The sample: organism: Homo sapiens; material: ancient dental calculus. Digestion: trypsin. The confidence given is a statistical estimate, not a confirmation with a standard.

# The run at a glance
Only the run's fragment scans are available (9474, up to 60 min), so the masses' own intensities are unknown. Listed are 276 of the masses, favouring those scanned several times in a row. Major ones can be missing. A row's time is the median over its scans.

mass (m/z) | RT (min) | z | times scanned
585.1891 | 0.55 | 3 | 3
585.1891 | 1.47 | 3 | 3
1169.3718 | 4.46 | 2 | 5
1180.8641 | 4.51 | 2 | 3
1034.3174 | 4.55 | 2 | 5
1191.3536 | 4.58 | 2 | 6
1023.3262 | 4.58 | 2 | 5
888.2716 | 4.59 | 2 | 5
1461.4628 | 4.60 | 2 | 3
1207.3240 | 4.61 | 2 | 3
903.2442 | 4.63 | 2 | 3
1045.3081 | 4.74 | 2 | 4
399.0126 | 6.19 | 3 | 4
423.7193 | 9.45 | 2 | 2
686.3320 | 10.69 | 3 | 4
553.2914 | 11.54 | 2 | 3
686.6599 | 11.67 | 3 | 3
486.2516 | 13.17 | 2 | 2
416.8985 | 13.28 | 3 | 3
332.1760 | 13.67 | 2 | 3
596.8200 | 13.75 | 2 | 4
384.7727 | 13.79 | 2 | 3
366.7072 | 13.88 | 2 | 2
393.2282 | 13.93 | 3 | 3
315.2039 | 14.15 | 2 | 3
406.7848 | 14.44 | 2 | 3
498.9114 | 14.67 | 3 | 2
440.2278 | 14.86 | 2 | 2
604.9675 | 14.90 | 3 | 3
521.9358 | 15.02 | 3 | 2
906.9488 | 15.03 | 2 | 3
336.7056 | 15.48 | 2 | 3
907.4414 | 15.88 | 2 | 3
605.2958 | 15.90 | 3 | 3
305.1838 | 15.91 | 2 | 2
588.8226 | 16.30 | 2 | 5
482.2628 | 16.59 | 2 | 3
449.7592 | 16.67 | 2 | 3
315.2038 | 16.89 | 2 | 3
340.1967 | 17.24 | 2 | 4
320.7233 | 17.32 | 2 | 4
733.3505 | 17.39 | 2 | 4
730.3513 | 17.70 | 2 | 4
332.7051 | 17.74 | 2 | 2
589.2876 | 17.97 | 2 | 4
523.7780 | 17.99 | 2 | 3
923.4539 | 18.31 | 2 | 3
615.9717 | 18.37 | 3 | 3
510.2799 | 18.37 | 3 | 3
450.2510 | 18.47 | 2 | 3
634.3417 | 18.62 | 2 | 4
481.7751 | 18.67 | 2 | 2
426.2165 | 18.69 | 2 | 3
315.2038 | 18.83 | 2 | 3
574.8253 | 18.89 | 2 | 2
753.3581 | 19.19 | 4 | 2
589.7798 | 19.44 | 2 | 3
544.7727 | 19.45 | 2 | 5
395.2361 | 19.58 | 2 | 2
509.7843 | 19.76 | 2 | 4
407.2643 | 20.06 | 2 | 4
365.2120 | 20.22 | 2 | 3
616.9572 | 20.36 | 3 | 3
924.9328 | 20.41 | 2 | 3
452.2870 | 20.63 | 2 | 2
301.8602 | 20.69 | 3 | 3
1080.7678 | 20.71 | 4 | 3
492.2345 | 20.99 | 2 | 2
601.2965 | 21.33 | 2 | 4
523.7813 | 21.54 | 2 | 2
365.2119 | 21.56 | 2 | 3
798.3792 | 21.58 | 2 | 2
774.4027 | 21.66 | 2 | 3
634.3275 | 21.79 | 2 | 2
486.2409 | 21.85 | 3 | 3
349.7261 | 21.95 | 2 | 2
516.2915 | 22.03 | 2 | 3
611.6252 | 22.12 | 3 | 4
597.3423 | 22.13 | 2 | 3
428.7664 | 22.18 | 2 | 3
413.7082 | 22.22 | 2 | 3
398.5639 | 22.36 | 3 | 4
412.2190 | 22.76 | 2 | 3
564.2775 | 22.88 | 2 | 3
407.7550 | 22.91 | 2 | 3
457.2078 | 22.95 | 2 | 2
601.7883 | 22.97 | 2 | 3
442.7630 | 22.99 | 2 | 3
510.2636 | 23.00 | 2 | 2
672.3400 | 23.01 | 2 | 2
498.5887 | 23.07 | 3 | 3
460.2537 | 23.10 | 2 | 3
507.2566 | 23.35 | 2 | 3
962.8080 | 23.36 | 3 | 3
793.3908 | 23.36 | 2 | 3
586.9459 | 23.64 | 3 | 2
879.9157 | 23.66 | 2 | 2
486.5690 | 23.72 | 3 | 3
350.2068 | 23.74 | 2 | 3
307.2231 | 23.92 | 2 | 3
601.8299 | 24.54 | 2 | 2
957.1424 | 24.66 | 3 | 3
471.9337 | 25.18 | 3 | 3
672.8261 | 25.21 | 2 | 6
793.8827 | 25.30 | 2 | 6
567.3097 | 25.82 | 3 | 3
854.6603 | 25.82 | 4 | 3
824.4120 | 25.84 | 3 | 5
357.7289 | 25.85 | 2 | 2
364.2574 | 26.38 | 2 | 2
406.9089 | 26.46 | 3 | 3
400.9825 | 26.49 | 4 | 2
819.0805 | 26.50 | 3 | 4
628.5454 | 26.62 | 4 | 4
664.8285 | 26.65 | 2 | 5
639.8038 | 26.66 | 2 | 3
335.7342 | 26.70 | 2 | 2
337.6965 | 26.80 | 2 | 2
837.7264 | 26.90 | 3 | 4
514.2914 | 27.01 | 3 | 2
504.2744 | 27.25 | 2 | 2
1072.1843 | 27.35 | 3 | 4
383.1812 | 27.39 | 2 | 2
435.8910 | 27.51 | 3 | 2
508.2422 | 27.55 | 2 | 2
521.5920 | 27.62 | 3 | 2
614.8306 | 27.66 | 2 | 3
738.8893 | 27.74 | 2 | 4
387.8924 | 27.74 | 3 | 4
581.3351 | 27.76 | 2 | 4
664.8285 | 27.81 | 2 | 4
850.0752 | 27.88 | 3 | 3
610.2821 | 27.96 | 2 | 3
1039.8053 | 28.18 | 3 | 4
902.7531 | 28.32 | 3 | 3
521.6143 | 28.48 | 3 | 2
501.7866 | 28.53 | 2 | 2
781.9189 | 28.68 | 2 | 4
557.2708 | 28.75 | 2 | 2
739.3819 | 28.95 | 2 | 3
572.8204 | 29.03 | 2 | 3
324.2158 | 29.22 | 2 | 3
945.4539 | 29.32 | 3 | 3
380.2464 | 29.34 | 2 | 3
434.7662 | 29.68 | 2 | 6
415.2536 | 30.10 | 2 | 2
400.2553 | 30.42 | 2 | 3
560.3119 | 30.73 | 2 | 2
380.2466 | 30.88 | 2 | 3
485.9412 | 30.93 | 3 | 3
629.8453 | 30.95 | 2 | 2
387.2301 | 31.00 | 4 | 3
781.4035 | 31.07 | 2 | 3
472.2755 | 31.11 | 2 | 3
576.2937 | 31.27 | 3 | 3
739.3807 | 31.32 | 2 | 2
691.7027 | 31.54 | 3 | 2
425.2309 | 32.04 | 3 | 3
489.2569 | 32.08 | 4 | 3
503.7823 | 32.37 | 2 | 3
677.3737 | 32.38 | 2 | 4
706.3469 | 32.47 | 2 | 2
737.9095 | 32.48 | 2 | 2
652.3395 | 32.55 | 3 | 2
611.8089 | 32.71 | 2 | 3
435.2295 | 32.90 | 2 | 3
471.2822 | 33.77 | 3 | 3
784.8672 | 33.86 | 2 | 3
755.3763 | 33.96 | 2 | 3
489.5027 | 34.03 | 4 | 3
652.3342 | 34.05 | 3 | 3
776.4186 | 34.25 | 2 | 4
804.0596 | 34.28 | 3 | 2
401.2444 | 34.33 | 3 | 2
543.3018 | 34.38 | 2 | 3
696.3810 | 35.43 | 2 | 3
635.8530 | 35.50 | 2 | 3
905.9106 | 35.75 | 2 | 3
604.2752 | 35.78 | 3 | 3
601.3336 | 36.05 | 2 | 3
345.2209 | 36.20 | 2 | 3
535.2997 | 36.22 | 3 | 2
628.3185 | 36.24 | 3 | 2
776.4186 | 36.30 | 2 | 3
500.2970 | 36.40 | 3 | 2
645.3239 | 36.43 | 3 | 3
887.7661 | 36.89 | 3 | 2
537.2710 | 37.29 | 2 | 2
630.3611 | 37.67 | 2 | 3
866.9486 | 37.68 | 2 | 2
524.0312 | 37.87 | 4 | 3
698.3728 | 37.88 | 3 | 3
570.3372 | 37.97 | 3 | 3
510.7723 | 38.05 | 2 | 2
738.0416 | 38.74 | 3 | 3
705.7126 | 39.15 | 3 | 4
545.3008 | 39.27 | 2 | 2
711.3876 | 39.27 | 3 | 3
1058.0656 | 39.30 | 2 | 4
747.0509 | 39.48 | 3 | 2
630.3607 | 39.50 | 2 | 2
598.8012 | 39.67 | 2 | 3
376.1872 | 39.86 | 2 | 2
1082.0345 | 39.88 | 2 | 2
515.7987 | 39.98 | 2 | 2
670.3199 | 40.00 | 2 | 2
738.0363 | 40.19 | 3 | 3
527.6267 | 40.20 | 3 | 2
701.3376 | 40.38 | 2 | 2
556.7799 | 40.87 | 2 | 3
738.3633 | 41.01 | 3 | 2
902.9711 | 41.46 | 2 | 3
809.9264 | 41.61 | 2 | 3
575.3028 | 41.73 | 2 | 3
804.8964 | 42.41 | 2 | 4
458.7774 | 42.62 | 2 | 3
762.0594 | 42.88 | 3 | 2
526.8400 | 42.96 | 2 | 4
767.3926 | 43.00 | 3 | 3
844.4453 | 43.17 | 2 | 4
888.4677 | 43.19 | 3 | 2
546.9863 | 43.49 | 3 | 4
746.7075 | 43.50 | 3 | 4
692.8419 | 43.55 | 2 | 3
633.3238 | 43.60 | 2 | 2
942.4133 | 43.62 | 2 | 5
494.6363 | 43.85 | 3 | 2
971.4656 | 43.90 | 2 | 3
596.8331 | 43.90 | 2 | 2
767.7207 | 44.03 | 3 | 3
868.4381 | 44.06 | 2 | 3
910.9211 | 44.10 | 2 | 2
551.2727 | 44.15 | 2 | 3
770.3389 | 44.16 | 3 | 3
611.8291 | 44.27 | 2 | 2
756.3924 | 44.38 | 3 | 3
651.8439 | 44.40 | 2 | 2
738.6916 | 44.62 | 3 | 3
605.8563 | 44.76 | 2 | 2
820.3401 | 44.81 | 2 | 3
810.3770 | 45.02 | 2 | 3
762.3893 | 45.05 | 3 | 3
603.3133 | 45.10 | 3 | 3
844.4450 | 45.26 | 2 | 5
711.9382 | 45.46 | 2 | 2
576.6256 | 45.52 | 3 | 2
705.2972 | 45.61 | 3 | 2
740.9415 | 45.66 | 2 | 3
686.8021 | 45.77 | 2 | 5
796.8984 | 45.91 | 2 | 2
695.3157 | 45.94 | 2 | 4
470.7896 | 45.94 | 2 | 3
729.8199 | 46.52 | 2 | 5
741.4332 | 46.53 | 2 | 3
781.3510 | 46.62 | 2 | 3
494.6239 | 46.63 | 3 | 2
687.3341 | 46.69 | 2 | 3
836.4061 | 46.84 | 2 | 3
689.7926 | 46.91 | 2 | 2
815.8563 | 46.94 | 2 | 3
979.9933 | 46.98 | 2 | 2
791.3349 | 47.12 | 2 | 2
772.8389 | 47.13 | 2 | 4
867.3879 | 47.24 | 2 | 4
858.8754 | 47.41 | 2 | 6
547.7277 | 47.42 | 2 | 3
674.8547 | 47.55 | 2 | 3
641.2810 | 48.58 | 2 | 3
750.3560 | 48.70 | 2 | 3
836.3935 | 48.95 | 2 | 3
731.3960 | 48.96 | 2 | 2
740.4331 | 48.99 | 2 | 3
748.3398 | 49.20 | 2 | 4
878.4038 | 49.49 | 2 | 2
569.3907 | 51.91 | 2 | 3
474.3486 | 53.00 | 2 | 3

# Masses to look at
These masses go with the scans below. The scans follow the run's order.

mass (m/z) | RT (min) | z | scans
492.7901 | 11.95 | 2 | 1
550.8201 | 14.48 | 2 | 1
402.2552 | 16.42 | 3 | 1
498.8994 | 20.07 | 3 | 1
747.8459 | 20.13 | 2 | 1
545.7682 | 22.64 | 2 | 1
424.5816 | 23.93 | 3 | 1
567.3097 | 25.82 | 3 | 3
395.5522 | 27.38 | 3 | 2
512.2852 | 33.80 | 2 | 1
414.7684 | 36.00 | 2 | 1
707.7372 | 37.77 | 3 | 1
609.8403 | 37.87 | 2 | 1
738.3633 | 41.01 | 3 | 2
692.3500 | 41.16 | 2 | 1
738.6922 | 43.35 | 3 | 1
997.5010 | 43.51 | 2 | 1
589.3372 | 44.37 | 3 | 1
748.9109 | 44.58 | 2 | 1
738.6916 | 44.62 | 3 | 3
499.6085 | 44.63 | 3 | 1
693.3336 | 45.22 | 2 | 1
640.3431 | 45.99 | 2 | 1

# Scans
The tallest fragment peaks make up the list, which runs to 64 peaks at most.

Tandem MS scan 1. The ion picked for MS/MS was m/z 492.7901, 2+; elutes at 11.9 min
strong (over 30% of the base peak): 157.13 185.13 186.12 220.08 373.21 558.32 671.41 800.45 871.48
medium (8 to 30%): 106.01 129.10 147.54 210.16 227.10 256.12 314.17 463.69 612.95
Labelled peaks: y3 +PEK at 373.21 | y5 +GK at 558.32 | y6 +L at 671.41 | y7 +E at 800.45 | y8 +A at 871.48 | b2 +IA at 185.13 | b3 +E at 314.17 | y1-H2O at 129.10 | a2 at 157.13 | int. GK at 186.12 | int. PE at 227.10
Best hit: IAELGKPEK [near certain]

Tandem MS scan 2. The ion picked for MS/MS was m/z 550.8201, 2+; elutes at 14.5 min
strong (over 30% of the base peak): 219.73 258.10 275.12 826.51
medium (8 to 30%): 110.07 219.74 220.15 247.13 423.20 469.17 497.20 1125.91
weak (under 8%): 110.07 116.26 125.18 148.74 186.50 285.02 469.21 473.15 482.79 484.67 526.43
Labelled peaks: y7 at 826.51 | b2 +HH at 275.12 | a2 at 247.13 | H immonium at 110.07
Best hit: HHAELLKPR [toss-up]

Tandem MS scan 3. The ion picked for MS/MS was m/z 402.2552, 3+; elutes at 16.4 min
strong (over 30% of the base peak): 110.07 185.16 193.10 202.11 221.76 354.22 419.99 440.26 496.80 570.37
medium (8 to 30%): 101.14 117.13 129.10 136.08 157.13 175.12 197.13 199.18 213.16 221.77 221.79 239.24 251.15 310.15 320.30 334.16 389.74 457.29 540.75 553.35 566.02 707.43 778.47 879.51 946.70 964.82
Labelled peaks: y4 at 457.29 | y5 +L at 570.37 | y6 +H at 707.43 | y6^2 at 354.22 | y7 +A at 778.47 | y7^2 at 389.74 | y8 +T at 879.51 | y8^2 at 440.26 | y9^2 +I at 496.80 | y10^2 +I at 553.35 | b2 +VI at 213.16 | y1-H2O at 129.10 | a2 at 185.16 | int. HL at 251.15 | int. TAH at 310.15 | H immonium at 110.07
Best hit: VIITAHLGRPK [near certain]

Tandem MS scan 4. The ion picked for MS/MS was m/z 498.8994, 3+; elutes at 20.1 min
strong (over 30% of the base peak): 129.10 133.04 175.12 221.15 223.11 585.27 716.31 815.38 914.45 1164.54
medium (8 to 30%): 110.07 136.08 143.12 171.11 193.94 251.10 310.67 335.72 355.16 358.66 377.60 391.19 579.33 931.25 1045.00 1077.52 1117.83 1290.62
Labelled peaks: y1 +R at 175.12 | y3 +SE at 391.19 | y5 +GH at 585.27 | y6 +M at 716.31 | y6^2 at 358.66 | y7 +V at 815.38 | y8 +V at 914.45 | y9 +Y at 1077.52 | y10 +S at 1164.54 | b2 +LG at 171.11 | a2 at 143.12 | int. SY-CO at 223.11 | int. SY at 251.10 | H immonium at 110.07 | C(cam) immonium at 133.04 | Y immonium at 136.08
Best hit: LGC(+57.02)SYVVMGHSER [near certain]

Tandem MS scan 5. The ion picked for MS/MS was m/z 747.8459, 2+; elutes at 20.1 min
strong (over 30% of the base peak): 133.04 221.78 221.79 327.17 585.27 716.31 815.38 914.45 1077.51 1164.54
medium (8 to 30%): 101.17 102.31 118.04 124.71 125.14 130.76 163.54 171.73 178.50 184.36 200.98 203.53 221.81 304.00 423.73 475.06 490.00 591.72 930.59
The same neutral mass as scan 4, at another charge and at about the same time. Recurring here: scan 4's y5, y6, y7, y8, y9 and y10.
Labelled peaks: y5 at 585.27 | y6 +M at 716.31 | y7 +V at 815.38 | y8 +V at 914.45 | y9 +Y at 1077.51 | y10 +S at 1164.54 | C(cam) immonium at 133.04
Best hit: LGC(+57.02)SYVVMGHSER [near certain]

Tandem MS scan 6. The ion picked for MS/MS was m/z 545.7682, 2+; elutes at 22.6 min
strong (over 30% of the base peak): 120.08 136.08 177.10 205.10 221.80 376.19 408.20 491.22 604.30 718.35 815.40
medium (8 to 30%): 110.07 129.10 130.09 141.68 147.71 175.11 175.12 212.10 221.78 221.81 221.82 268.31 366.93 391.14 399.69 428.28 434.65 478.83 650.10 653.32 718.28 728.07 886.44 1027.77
Labelled peaks: y1 +R at 175.12 | y3 +SN at 376.19 | y4 +D at 491.22 | y5 +L at 604.30 | y6 +N at 718.35 | y7 +P at 815.40 | y7^2 at 408.20 | y8 +A at 886.44 | b2 +GF at 205.10 | y7-NH3^2 at 399.69 | a2 at 177.10 | int. PN at 212.10 | F immonium at 120.08
Best hit: GFAPNLDSNR [near certain]

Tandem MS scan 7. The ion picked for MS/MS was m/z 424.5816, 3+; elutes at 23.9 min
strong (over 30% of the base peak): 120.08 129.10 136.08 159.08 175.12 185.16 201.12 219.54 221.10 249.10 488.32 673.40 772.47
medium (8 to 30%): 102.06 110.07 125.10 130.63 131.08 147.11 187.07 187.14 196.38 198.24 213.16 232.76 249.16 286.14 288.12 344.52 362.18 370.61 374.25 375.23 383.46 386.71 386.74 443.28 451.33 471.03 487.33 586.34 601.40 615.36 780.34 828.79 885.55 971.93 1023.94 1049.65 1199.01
Labelled peaks: y1 +R at 175.12 | y3 +AK at 374.25 | y4 +I at 487.33 | y6 +GE at 673.40 | y7 +V at 772.47 | y7^2 at 386.74 | y8 +L at 885.55 | y8^2 at 443.28 | b2 +TG at 159.08 | b3 +E at 288.12 | a2 at 131.08 | int. GEV at 286.14 | E immonium at 102.06
Best hit: TGEVLVGEIAKR [near certain]

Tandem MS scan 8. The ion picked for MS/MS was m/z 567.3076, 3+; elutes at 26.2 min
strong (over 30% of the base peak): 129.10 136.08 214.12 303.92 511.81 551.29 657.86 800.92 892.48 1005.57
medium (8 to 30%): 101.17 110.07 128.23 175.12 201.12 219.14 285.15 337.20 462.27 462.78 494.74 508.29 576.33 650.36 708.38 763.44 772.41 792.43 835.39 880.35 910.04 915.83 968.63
Labelled peaks: y1 +R at 175.12 | y8^2 at 462.27 | y9^2 +V at 511.81 | y10^2 +Q(+0.98) at 576.33 | y11^2 +Y at 657.86 | y12^2 +T at 708.38 | y14^2 +GA at 772.41 | y15^2 +G at 800.92 | b3 +VGG at 214.12 | b4 +A at 285.15 | y9-NH3 at 1005.57 | a2 at 129.10 | Y immonium at 136.08
Best hit: VGGATYQ(+0.98)VPVEVRPAR [near certain]

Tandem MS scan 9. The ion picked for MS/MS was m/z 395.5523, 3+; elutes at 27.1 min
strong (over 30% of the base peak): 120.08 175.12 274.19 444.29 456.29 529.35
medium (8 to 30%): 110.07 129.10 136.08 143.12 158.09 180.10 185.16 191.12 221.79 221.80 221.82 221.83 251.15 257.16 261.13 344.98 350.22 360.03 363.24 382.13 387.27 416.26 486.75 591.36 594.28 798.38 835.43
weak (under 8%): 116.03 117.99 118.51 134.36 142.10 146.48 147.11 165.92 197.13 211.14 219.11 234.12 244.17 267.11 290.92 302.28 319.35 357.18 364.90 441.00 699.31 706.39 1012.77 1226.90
Labelled peaks: y1 +R at 175.12 | y2 +V at 274.19 | y3 +I at 387.27 | y4 +G at 444.29 | y5 +F at 591.36 | y6 +N(+0.98) at 706.39 | y7 +E at 835.43 | y8^2 +H at 486.75 | b3 +VLH at 350.22 | b5 +EN(+0.98) at 594.28 | b7 +FG at 798.38 | y1-NH3 at 158.09 | y2-NH3 at 257.16 | a2 at 185.16 | int. LH at 251.15 | int. HE at 267.11 | int. HEN(+0.98) at 382.13 | H immonium at 110.07 | F immonium at 120.08
Best hit: VLHEN(+0.98)FGIVR [near certain]

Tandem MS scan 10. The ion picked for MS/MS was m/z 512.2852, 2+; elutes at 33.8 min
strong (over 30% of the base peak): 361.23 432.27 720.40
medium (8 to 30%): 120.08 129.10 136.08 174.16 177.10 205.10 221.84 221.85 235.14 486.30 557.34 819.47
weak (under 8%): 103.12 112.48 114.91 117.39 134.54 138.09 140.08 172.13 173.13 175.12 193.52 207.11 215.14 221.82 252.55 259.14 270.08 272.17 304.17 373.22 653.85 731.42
Labelled peaks: y1 +R at 175.12 | y2 +P at 272.17 | y3 +T at 373.22 | y4 +L at 486.30 | y5 +A at 557.34 | y6 +Y at 720.40 | y7 +V at 819.47 | b2 +GF at 205.10 | b3 +V at 304.17 | y4-NH3^2 at 235.14 | a2 at 177.10 | int. LT at 215.14 | F immonium at 120.08 | Y immonium at 136.08
Best hit: GFVYALTPR [near certain]

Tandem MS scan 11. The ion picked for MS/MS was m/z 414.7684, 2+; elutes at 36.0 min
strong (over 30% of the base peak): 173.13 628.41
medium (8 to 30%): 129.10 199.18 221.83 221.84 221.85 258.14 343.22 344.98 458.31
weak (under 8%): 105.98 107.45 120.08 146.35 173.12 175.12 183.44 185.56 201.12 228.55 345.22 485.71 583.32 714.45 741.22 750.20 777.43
Labelled peaks: no assignments
Best hit: unassigned

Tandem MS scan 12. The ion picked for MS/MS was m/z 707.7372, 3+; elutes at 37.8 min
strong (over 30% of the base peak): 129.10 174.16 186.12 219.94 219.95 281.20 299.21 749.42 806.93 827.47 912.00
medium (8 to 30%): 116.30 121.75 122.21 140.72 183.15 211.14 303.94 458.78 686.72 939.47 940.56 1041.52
Labelled peaks: y7 at 827.47 | y8 +L at 940.56 | y13^2 at 749.42 | y14^2 +N(+0.98) at 806.93 | y16^2 +PI at 912.00 | b2 +GK at 186.12 | b3 +L at 299.21 | y1-H2O at 129.10 | b3-H2O at 281.20 | int. LP-CO at 183.15 | int. LP at 211.14
Best hit: GKLPIN(+0.98)SEVEILGIREPQK [very likely]

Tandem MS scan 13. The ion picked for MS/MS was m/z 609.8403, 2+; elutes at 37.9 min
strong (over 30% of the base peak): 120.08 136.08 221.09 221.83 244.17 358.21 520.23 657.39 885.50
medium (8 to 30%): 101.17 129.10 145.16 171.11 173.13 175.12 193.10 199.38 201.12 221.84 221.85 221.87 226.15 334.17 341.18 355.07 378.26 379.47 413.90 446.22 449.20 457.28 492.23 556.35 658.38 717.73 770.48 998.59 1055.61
Labelled peaks: y2 +PK at 244.17 | y3 +N at 358.21 | y4 +V at 457.28 | y5 +V at 556.35 | y6 +T at 657.39 | y7 +L at 770.48 | y8 +D at 885.50 | y9 +L at 998.59 | y10 +G at 1055.61 | b2 +YG at 221.09 | b3 +L at 334.17 | b4 +D at 449.20 | y1-H2O at 129.10 | y2-H2O at 226.15 | y3-NH3 at 341.18 | a2 at 193.10 | int. GL at 171.11 | int. TV-CO at 173.13 | int. TV at 201.12 | Y immonium at 136.08
Best hit: YGLDLTVVNPK [near certain]

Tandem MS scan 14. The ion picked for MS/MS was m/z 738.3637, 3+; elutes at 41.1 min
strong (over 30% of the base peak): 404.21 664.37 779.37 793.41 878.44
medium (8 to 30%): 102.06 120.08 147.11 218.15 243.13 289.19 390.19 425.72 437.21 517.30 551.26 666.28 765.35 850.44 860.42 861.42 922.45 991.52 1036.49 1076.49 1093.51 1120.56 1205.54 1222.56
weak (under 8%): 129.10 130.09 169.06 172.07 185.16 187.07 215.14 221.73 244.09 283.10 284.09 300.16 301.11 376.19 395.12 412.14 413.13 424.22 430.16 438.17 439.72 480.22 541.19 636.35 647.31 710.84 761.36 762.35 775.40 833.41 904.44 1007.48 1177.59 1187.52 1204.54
Labelled peaks: y1 +K at 147.11 | y9 at 1036.49 | y10 +G at 1093.51 | y11 +E at 1222.56 | b3 +LGE at 300.16 | b4 +H at 437.21 | b5 +N at 551.26 | b7 +ID at 779.37 | b7^2 at 390.19 | b8 +V at 878.44 | b8^2 at 439.72 | b9 +L at 991.52 | b10 +E at 1120.56 | b11 +G at 1177.59 | y1-H2O at 129.10 | y1-NH3 at 130.09 | y10-NH3 at 1076.49 | y11-H2O at 1204.54 | y11-NH3 at 1205.54 | b6-NH3 at 647.31 | b7-H2O at 761.36 | b8-H2O at 860.42 | b8-NH3 at 861.42 | a8 at 850.44 | int. GE-H2O at 169.06 | int. GE at 187.07 | int. LE-CO at 215.14 | int. LE at 243.13 | int. EGG at 244.09 | int. FID at 376.19 | int. GEHN at 438.17 | int. HNID at 480.22 | E immonium at 102.06 | F immonium at 120.08
Best hit: LGEHNIDVLEGGEQFIDAEK [near certain]

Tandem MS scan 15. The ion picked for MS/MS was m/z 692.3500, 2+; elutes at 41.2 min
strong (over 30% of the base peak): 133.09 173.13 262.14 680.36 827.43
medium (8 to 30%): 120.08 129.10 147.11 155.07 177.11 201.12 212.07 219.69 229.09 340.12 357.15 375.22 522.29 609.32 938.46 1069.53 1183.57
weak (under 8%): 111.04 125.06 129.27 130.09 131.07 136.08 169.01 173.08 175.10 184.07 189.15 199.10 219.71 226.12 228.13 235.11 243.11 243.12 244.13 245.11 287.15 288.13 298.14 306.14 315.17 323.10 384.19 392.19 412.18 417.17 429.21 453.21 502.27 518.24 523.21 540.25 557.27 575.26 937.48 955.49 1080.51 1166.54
Labelled peaks: y1 +K at 147.11 | y2 +D at 262.14 | y3 +I at 375.22 | y4 +F at 522.29 | y5 +S at 609.32 | y6 +A at 680.36 | y7 +F at 827.43 | y8 +Q at 955.49 | y9 +N at 1069.53 | y10 +N at 1183.57 | b2 +SL at 201.12 | b3 +N at 315.17 | b4 +N at 429.21 | b5 +Q at 557.27 | y1-H2O at 129.10 | y1-NH3 at 130.09 | y2-H2O at 244.13 | y2-NH3 at 245.11 | y8-H2O at 937.48 | y8-NH3 at 938.46 | y10-NH3 at 1166.54 | b3-NH3 at 298.14 | b4-NH3 at 412.18 | a2 at 173.13 | int. LN at 228.13 | int. NN at 229.09 | int. SF at 235.11 | int. NQ at 243.11 | int. FAS-H2O at 288.13 | int. FAS at 306.14 | int. NNQ at 357.15 | int. FASF at 453.21 | F immonium at 120.08
Best hit: SLNNQFASFIDK [near certain]

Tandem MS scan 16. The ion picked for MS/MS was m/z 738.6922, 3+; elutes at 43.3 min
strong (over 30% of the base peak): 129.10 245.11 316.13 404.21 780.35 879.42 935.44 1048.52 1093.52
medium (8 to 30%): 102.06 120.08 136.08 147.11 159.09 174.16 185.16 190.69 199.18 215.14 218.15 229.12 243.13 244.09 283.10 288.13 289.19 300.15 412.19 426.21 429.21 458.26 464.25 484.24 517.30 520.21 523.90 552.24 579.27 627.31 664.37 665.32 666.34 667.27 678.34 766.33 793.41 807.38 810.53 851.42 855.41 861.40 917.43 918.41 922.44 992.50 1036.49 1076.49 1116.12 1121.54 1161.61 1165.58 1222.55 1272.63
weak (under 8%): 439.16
Against scan 14, this peptide measures about 0.99 Da heavier. The peaks in common include scan 14's b3, y1, y9, y10 and y11. Moved by the same mass: that scan's b5 to 552.24, b7 to 780.35, b8 to 879.42, b9 to 992.50, b10 to 1121.54.
Labelled peaks: y1 +K at 147.11 | y9 at 1036.49 | y10 +G at 1093.52 | y11 +E at 1222.55 | b3 +LGE at 300.15 | b5 +HN(+0.98) at 552.24 | b6 +I at 665.32 | b7 +D at 780.35 | b8 +V at 879.42 | b9 +L at 992.50 | b10 +E at 1121.54 | y1-H2O at 129.10 | y10-NH3 at 1076.49 | b8-H2O at 861.40 | a8 at 851.42 | int. EGG at 244.09 | int. GEHN(+0.98) at 439.16 | E immonium at 102.06 | F immonium at 120.08
Best hit: LGEHN(+0.98)IDVLEGGEQFIDAEK [very likely]

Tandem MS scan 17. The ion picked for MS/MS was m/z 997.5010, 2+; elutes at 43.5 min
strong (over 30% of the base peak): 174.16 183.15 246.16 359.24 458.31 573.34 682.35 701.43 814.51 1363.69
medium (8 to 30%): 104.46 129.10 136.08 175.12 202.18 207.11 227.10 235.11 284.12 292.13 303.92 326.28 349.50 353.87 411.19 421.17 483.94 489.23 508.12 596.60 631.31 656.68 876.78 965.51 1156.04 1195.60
Labelled peaks: y1 +R at 175.12 | y2 +A at 246.16 | y3 +L at 359.24 | y4 +V at 458.31 | y5 +D at 573.34 | y6 +K at 701.43 | y7 +L at 814.51 | y8 +C(+47.98) at 965.51 | y10 +TE at 1195.60 | y12 +PA at 1363.69 | y12^2 at 682.35 | b2 +YA at 235.11 | b3 +G at 292.13 | b4 +E at 421.17 | b6 +PI at 631.31 | a2 at 207.11 | int. EP at 227.10 | int. GEP at 284.12 | Y immonium at 136.08
Best hit: YAGEPIPATEC(+47.98)LKDVLAR [very likely]

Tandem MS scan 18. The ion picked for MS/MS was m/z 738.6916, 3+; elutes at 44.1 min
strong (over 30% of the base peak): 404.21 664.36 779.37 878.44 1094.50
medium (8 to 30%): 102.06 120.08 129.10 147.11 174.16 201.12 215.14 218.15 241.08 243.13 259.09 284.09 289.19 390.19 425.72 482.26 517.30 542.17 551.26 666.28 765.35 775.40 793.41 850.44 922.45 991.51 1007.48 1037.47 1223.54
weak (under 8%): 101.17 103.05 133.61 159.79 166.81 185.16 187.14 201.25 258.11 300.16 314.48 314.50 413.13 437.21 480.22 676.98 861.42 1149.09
Compared with scan 14, the neutral mass is about 0.98 Da heavier. Recurring here: scan 14's b3, b4, b5, b7, b7^2, b8, b9 and y1. Moved by the same mass: that scan's y9 to 1037.47, y10 to 1094.50, y11 to 1223.54.
Labelled peaks: y1 +K at 147.11 | y9 at 1037.47 | y10 +G at 1094.50 | y11 +E at 1223.54 | b3 +LGE at 300.16 | b4 +H at 437.21 | b5 +N at 551.26 | b7 +ID at 779.37 | b7^2 at 390.19 | b8 +V at 878.44 | b9 +L at 991.51 | y1-H2O at 129.10 | b8-NH3 at 861.42 | a8 at 850.44 | int. HNID at 480.22 | E immonium at 102.06 | F immonium at 120.08
Best hit: LGEHNIDVLEGGEQ(+0.98)FIDAEK [likely]

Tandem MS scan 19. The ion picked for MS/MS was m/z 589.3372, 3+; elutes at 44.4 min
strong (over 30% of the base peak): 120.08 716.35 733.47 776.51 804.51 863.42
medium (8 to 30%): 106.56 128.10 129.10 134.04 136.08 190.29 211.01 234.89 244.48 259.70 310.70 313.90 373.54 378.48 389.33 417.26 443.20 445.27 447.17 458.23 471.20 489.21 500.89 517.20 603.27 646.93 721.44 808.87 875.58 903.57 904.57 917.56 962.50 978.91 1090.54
Labelled peaks: y1 +D at 134.04 | y4 +PSQ(+0.98) at 447.17 | y5 +R at 603.27 | y6 +L at 716.35 | y7 +F at 863.42 | y8 +V at 962.50 | y10 +GA at 1090.54 | b7 at 733.47 | b8 +A at 804.51 | b9 +V at 903.57 | a8 at 776.51 | a9 at 875.58 | int. FLR at 417.26 | F immonium at 120.08 | b9 M+1 at 904.57
Best hit: LRVPPLGAVFLRPSQ(+0.98)D [very likely]

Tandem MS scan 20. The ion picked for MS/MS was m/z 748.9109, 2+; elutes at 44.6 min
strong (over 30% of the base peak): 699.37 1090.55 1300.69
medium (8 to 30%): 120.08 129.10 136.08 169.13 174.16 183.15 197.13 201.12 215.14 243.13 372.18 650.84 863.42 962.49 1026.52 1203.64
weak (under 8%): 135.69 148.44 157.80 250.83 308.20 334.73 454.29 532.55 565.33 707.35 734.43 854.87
Compared with scan 19, the neutral mass is about 269.18 Da lighter. The peaks in common include that scan's y7, y8 and y10.
Labelled peaks: y7 at 863.42 | y8 +V at 962.49 | y10 +GA at 1090.55 | y11 +L at 1203.64 | y12 +P at 1300.69 | y12^2 at 650.84 | y13^2 +P at 699.37 | b2 +VP at 197.13 | a2 at 169.13 | int. PPL at 308.20 | F immonium at 120.08
Best hit: VPPLGAVFLRPSQ(+0.98)D [likely]

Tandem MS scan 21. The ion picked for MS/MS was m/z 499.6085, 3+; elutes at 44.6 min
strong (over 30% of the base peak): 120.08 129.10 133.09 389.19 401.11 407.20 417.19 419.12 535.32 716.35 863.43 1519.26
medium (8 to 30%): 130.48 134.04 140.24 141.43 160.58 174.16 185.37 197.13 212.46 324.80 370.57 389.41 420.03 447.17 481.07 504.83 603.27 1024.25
Compared with scan 19, this peptide measures about 269.19 Da lighter. The peaks in common include scan 19's y1, y4, y5, y6 and y7. Shifted by that mass: that scan's b8 to 535.32 (b6 here).
Labelled peaks: y1 +D at 134.04 | y4 +PSQ(+0.98) at 447.17 | y5 +R at 603.27 | y6 +L at 716.35 | y7 +F at 863.43 | b2 +VP at 197.13 | b6 at 535.32 | F immonium at 120.08
Best hit: VPPLGAVFLRPSQ(+0.98)D [very likely]

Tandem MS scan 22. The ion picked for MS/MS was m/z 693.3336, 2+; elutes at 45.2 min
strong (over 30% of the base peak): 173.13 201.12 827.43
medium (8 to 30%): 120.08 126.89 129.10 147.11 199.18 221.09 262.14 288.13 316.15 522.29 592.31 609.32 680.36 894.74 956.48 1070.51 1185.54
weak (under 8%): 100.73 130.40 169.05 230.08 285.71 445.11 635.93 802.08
Compared with scan 15, this peptide measures about 1.97 Da heavier. Recurring here: that scan's b2, y1, y2, y4, y5, y6 and y7. Shifted by that mass: that scan's y10 to 1185.54.
Labelled peaks: y1 +K at 147.11 | y2 +D at 262.14 | y4 +FI at 522.29 | y5 +S at 609.32 | y6 +A at 680.36 | y7 +F at 827.43 | y8 +Q(+0.98) at 956.48 | y9 +N at 1070.51 | y10 +N(+0.98) at 1185.54 | b2 +SL at 201.12 | b3 +N(+0.98) at 316.15 | y1-H2O at 129.10 | a2 at 173.13 | int. N(+0.98)N at 230.08 | F immonium at 120.08
Best hit: SLN(+0.98)NQ(+0.98)FASFIDK [very likely] or SLN(+0.98)N(+0.98)QFASFIDK [long shot]

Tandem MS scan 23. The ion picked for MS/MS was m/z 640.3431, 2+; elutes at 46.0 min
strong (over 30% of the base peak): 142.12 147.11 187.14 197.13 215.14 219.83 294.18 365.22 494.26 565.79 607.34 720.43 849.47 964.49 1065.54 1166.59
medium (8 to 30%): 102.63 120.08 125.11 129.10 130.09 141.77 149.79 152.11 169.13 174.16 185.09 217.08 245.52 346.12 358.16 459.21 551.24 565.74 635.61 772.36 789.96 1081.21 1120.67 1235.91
Labelled peaks: y1 +K at 147.11 | y2 +F at 294.18 | y3 +A at 365.22 | y4 +E at 494.26 | y5 +I at 607.34 | y6 +L at 720.43 | y7 +E at 849.47 | y8 +D at 964.49 | y9 +T at 1065.54 | y10 +T at 1166.59 | b2 +LT at 215.14 | y1-H2O at 129.10 | y1-NH3 at 130.09 | b2-H2O at 197.13 | a2 at 187.14 | int. TD at 217.08 | int. TDE at 346.12 | int. DEL at 358.16 | int. TDEL at 459.21 | F immonium at 120.08
Best hit: LTTDELIEAFK [near certain]

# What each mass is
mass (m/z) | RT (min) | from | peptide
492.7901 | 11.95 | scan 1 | IAELGKPEK
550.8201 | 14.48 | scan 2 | HHAELLKPR (uncertain)
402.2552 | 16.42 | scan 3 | VIITAHLGRPK
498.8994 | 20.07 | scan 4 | LGC(+57.02)SYVVMGHSER
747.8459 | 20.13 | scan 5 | LGC(+57.02)SYVVMGHSER
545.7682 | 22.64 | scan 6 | GFAPNLDSNR
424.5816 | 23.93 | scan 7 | TGEVLVGEIAKR
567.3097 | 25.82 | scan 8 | VGGATYQ(+0.98)VPVEVRPAR
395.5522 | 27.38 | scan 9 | VLHEN(+0.98)FGIVR
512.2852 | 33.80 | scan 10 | GFVYALTPR
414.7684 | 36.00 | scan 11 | unlabelled
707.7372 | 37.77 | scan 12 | GKLPIN(+0.98)SEVEILGIREPQK
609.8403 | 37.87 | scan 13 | YGLDLTVVNPK
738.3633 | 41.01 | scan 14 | LGEHNIDVLEGGEQFIDAEK
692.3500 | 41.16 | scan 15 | SLNNQFASFIDK
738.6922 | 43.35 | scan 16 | LGEHN(+0.98)IDVLEGGEQFIDAEK
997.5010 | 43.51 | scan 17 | YAGEPIPATEC(+47.98)LKDVLAR
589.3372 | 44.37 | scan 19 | LRVPPLGAVFLRPSQ(+0.98)D
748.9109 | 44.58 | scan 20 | VPPLGAVFLRPSQ(+0.98)D (uncertain)
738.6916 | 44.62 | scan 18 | LGEHNIDVLEGGEQ(+0.98)FIDAEK (uncertain)
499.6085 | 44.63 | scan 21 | VPPLGAVFLRPSQ(+0.98)D
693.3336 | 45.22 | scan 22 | SLN(+0.98)NQ(+0.98)FASFIDK (site uncertain)
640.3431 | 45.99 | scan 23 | LTTDELIEAFK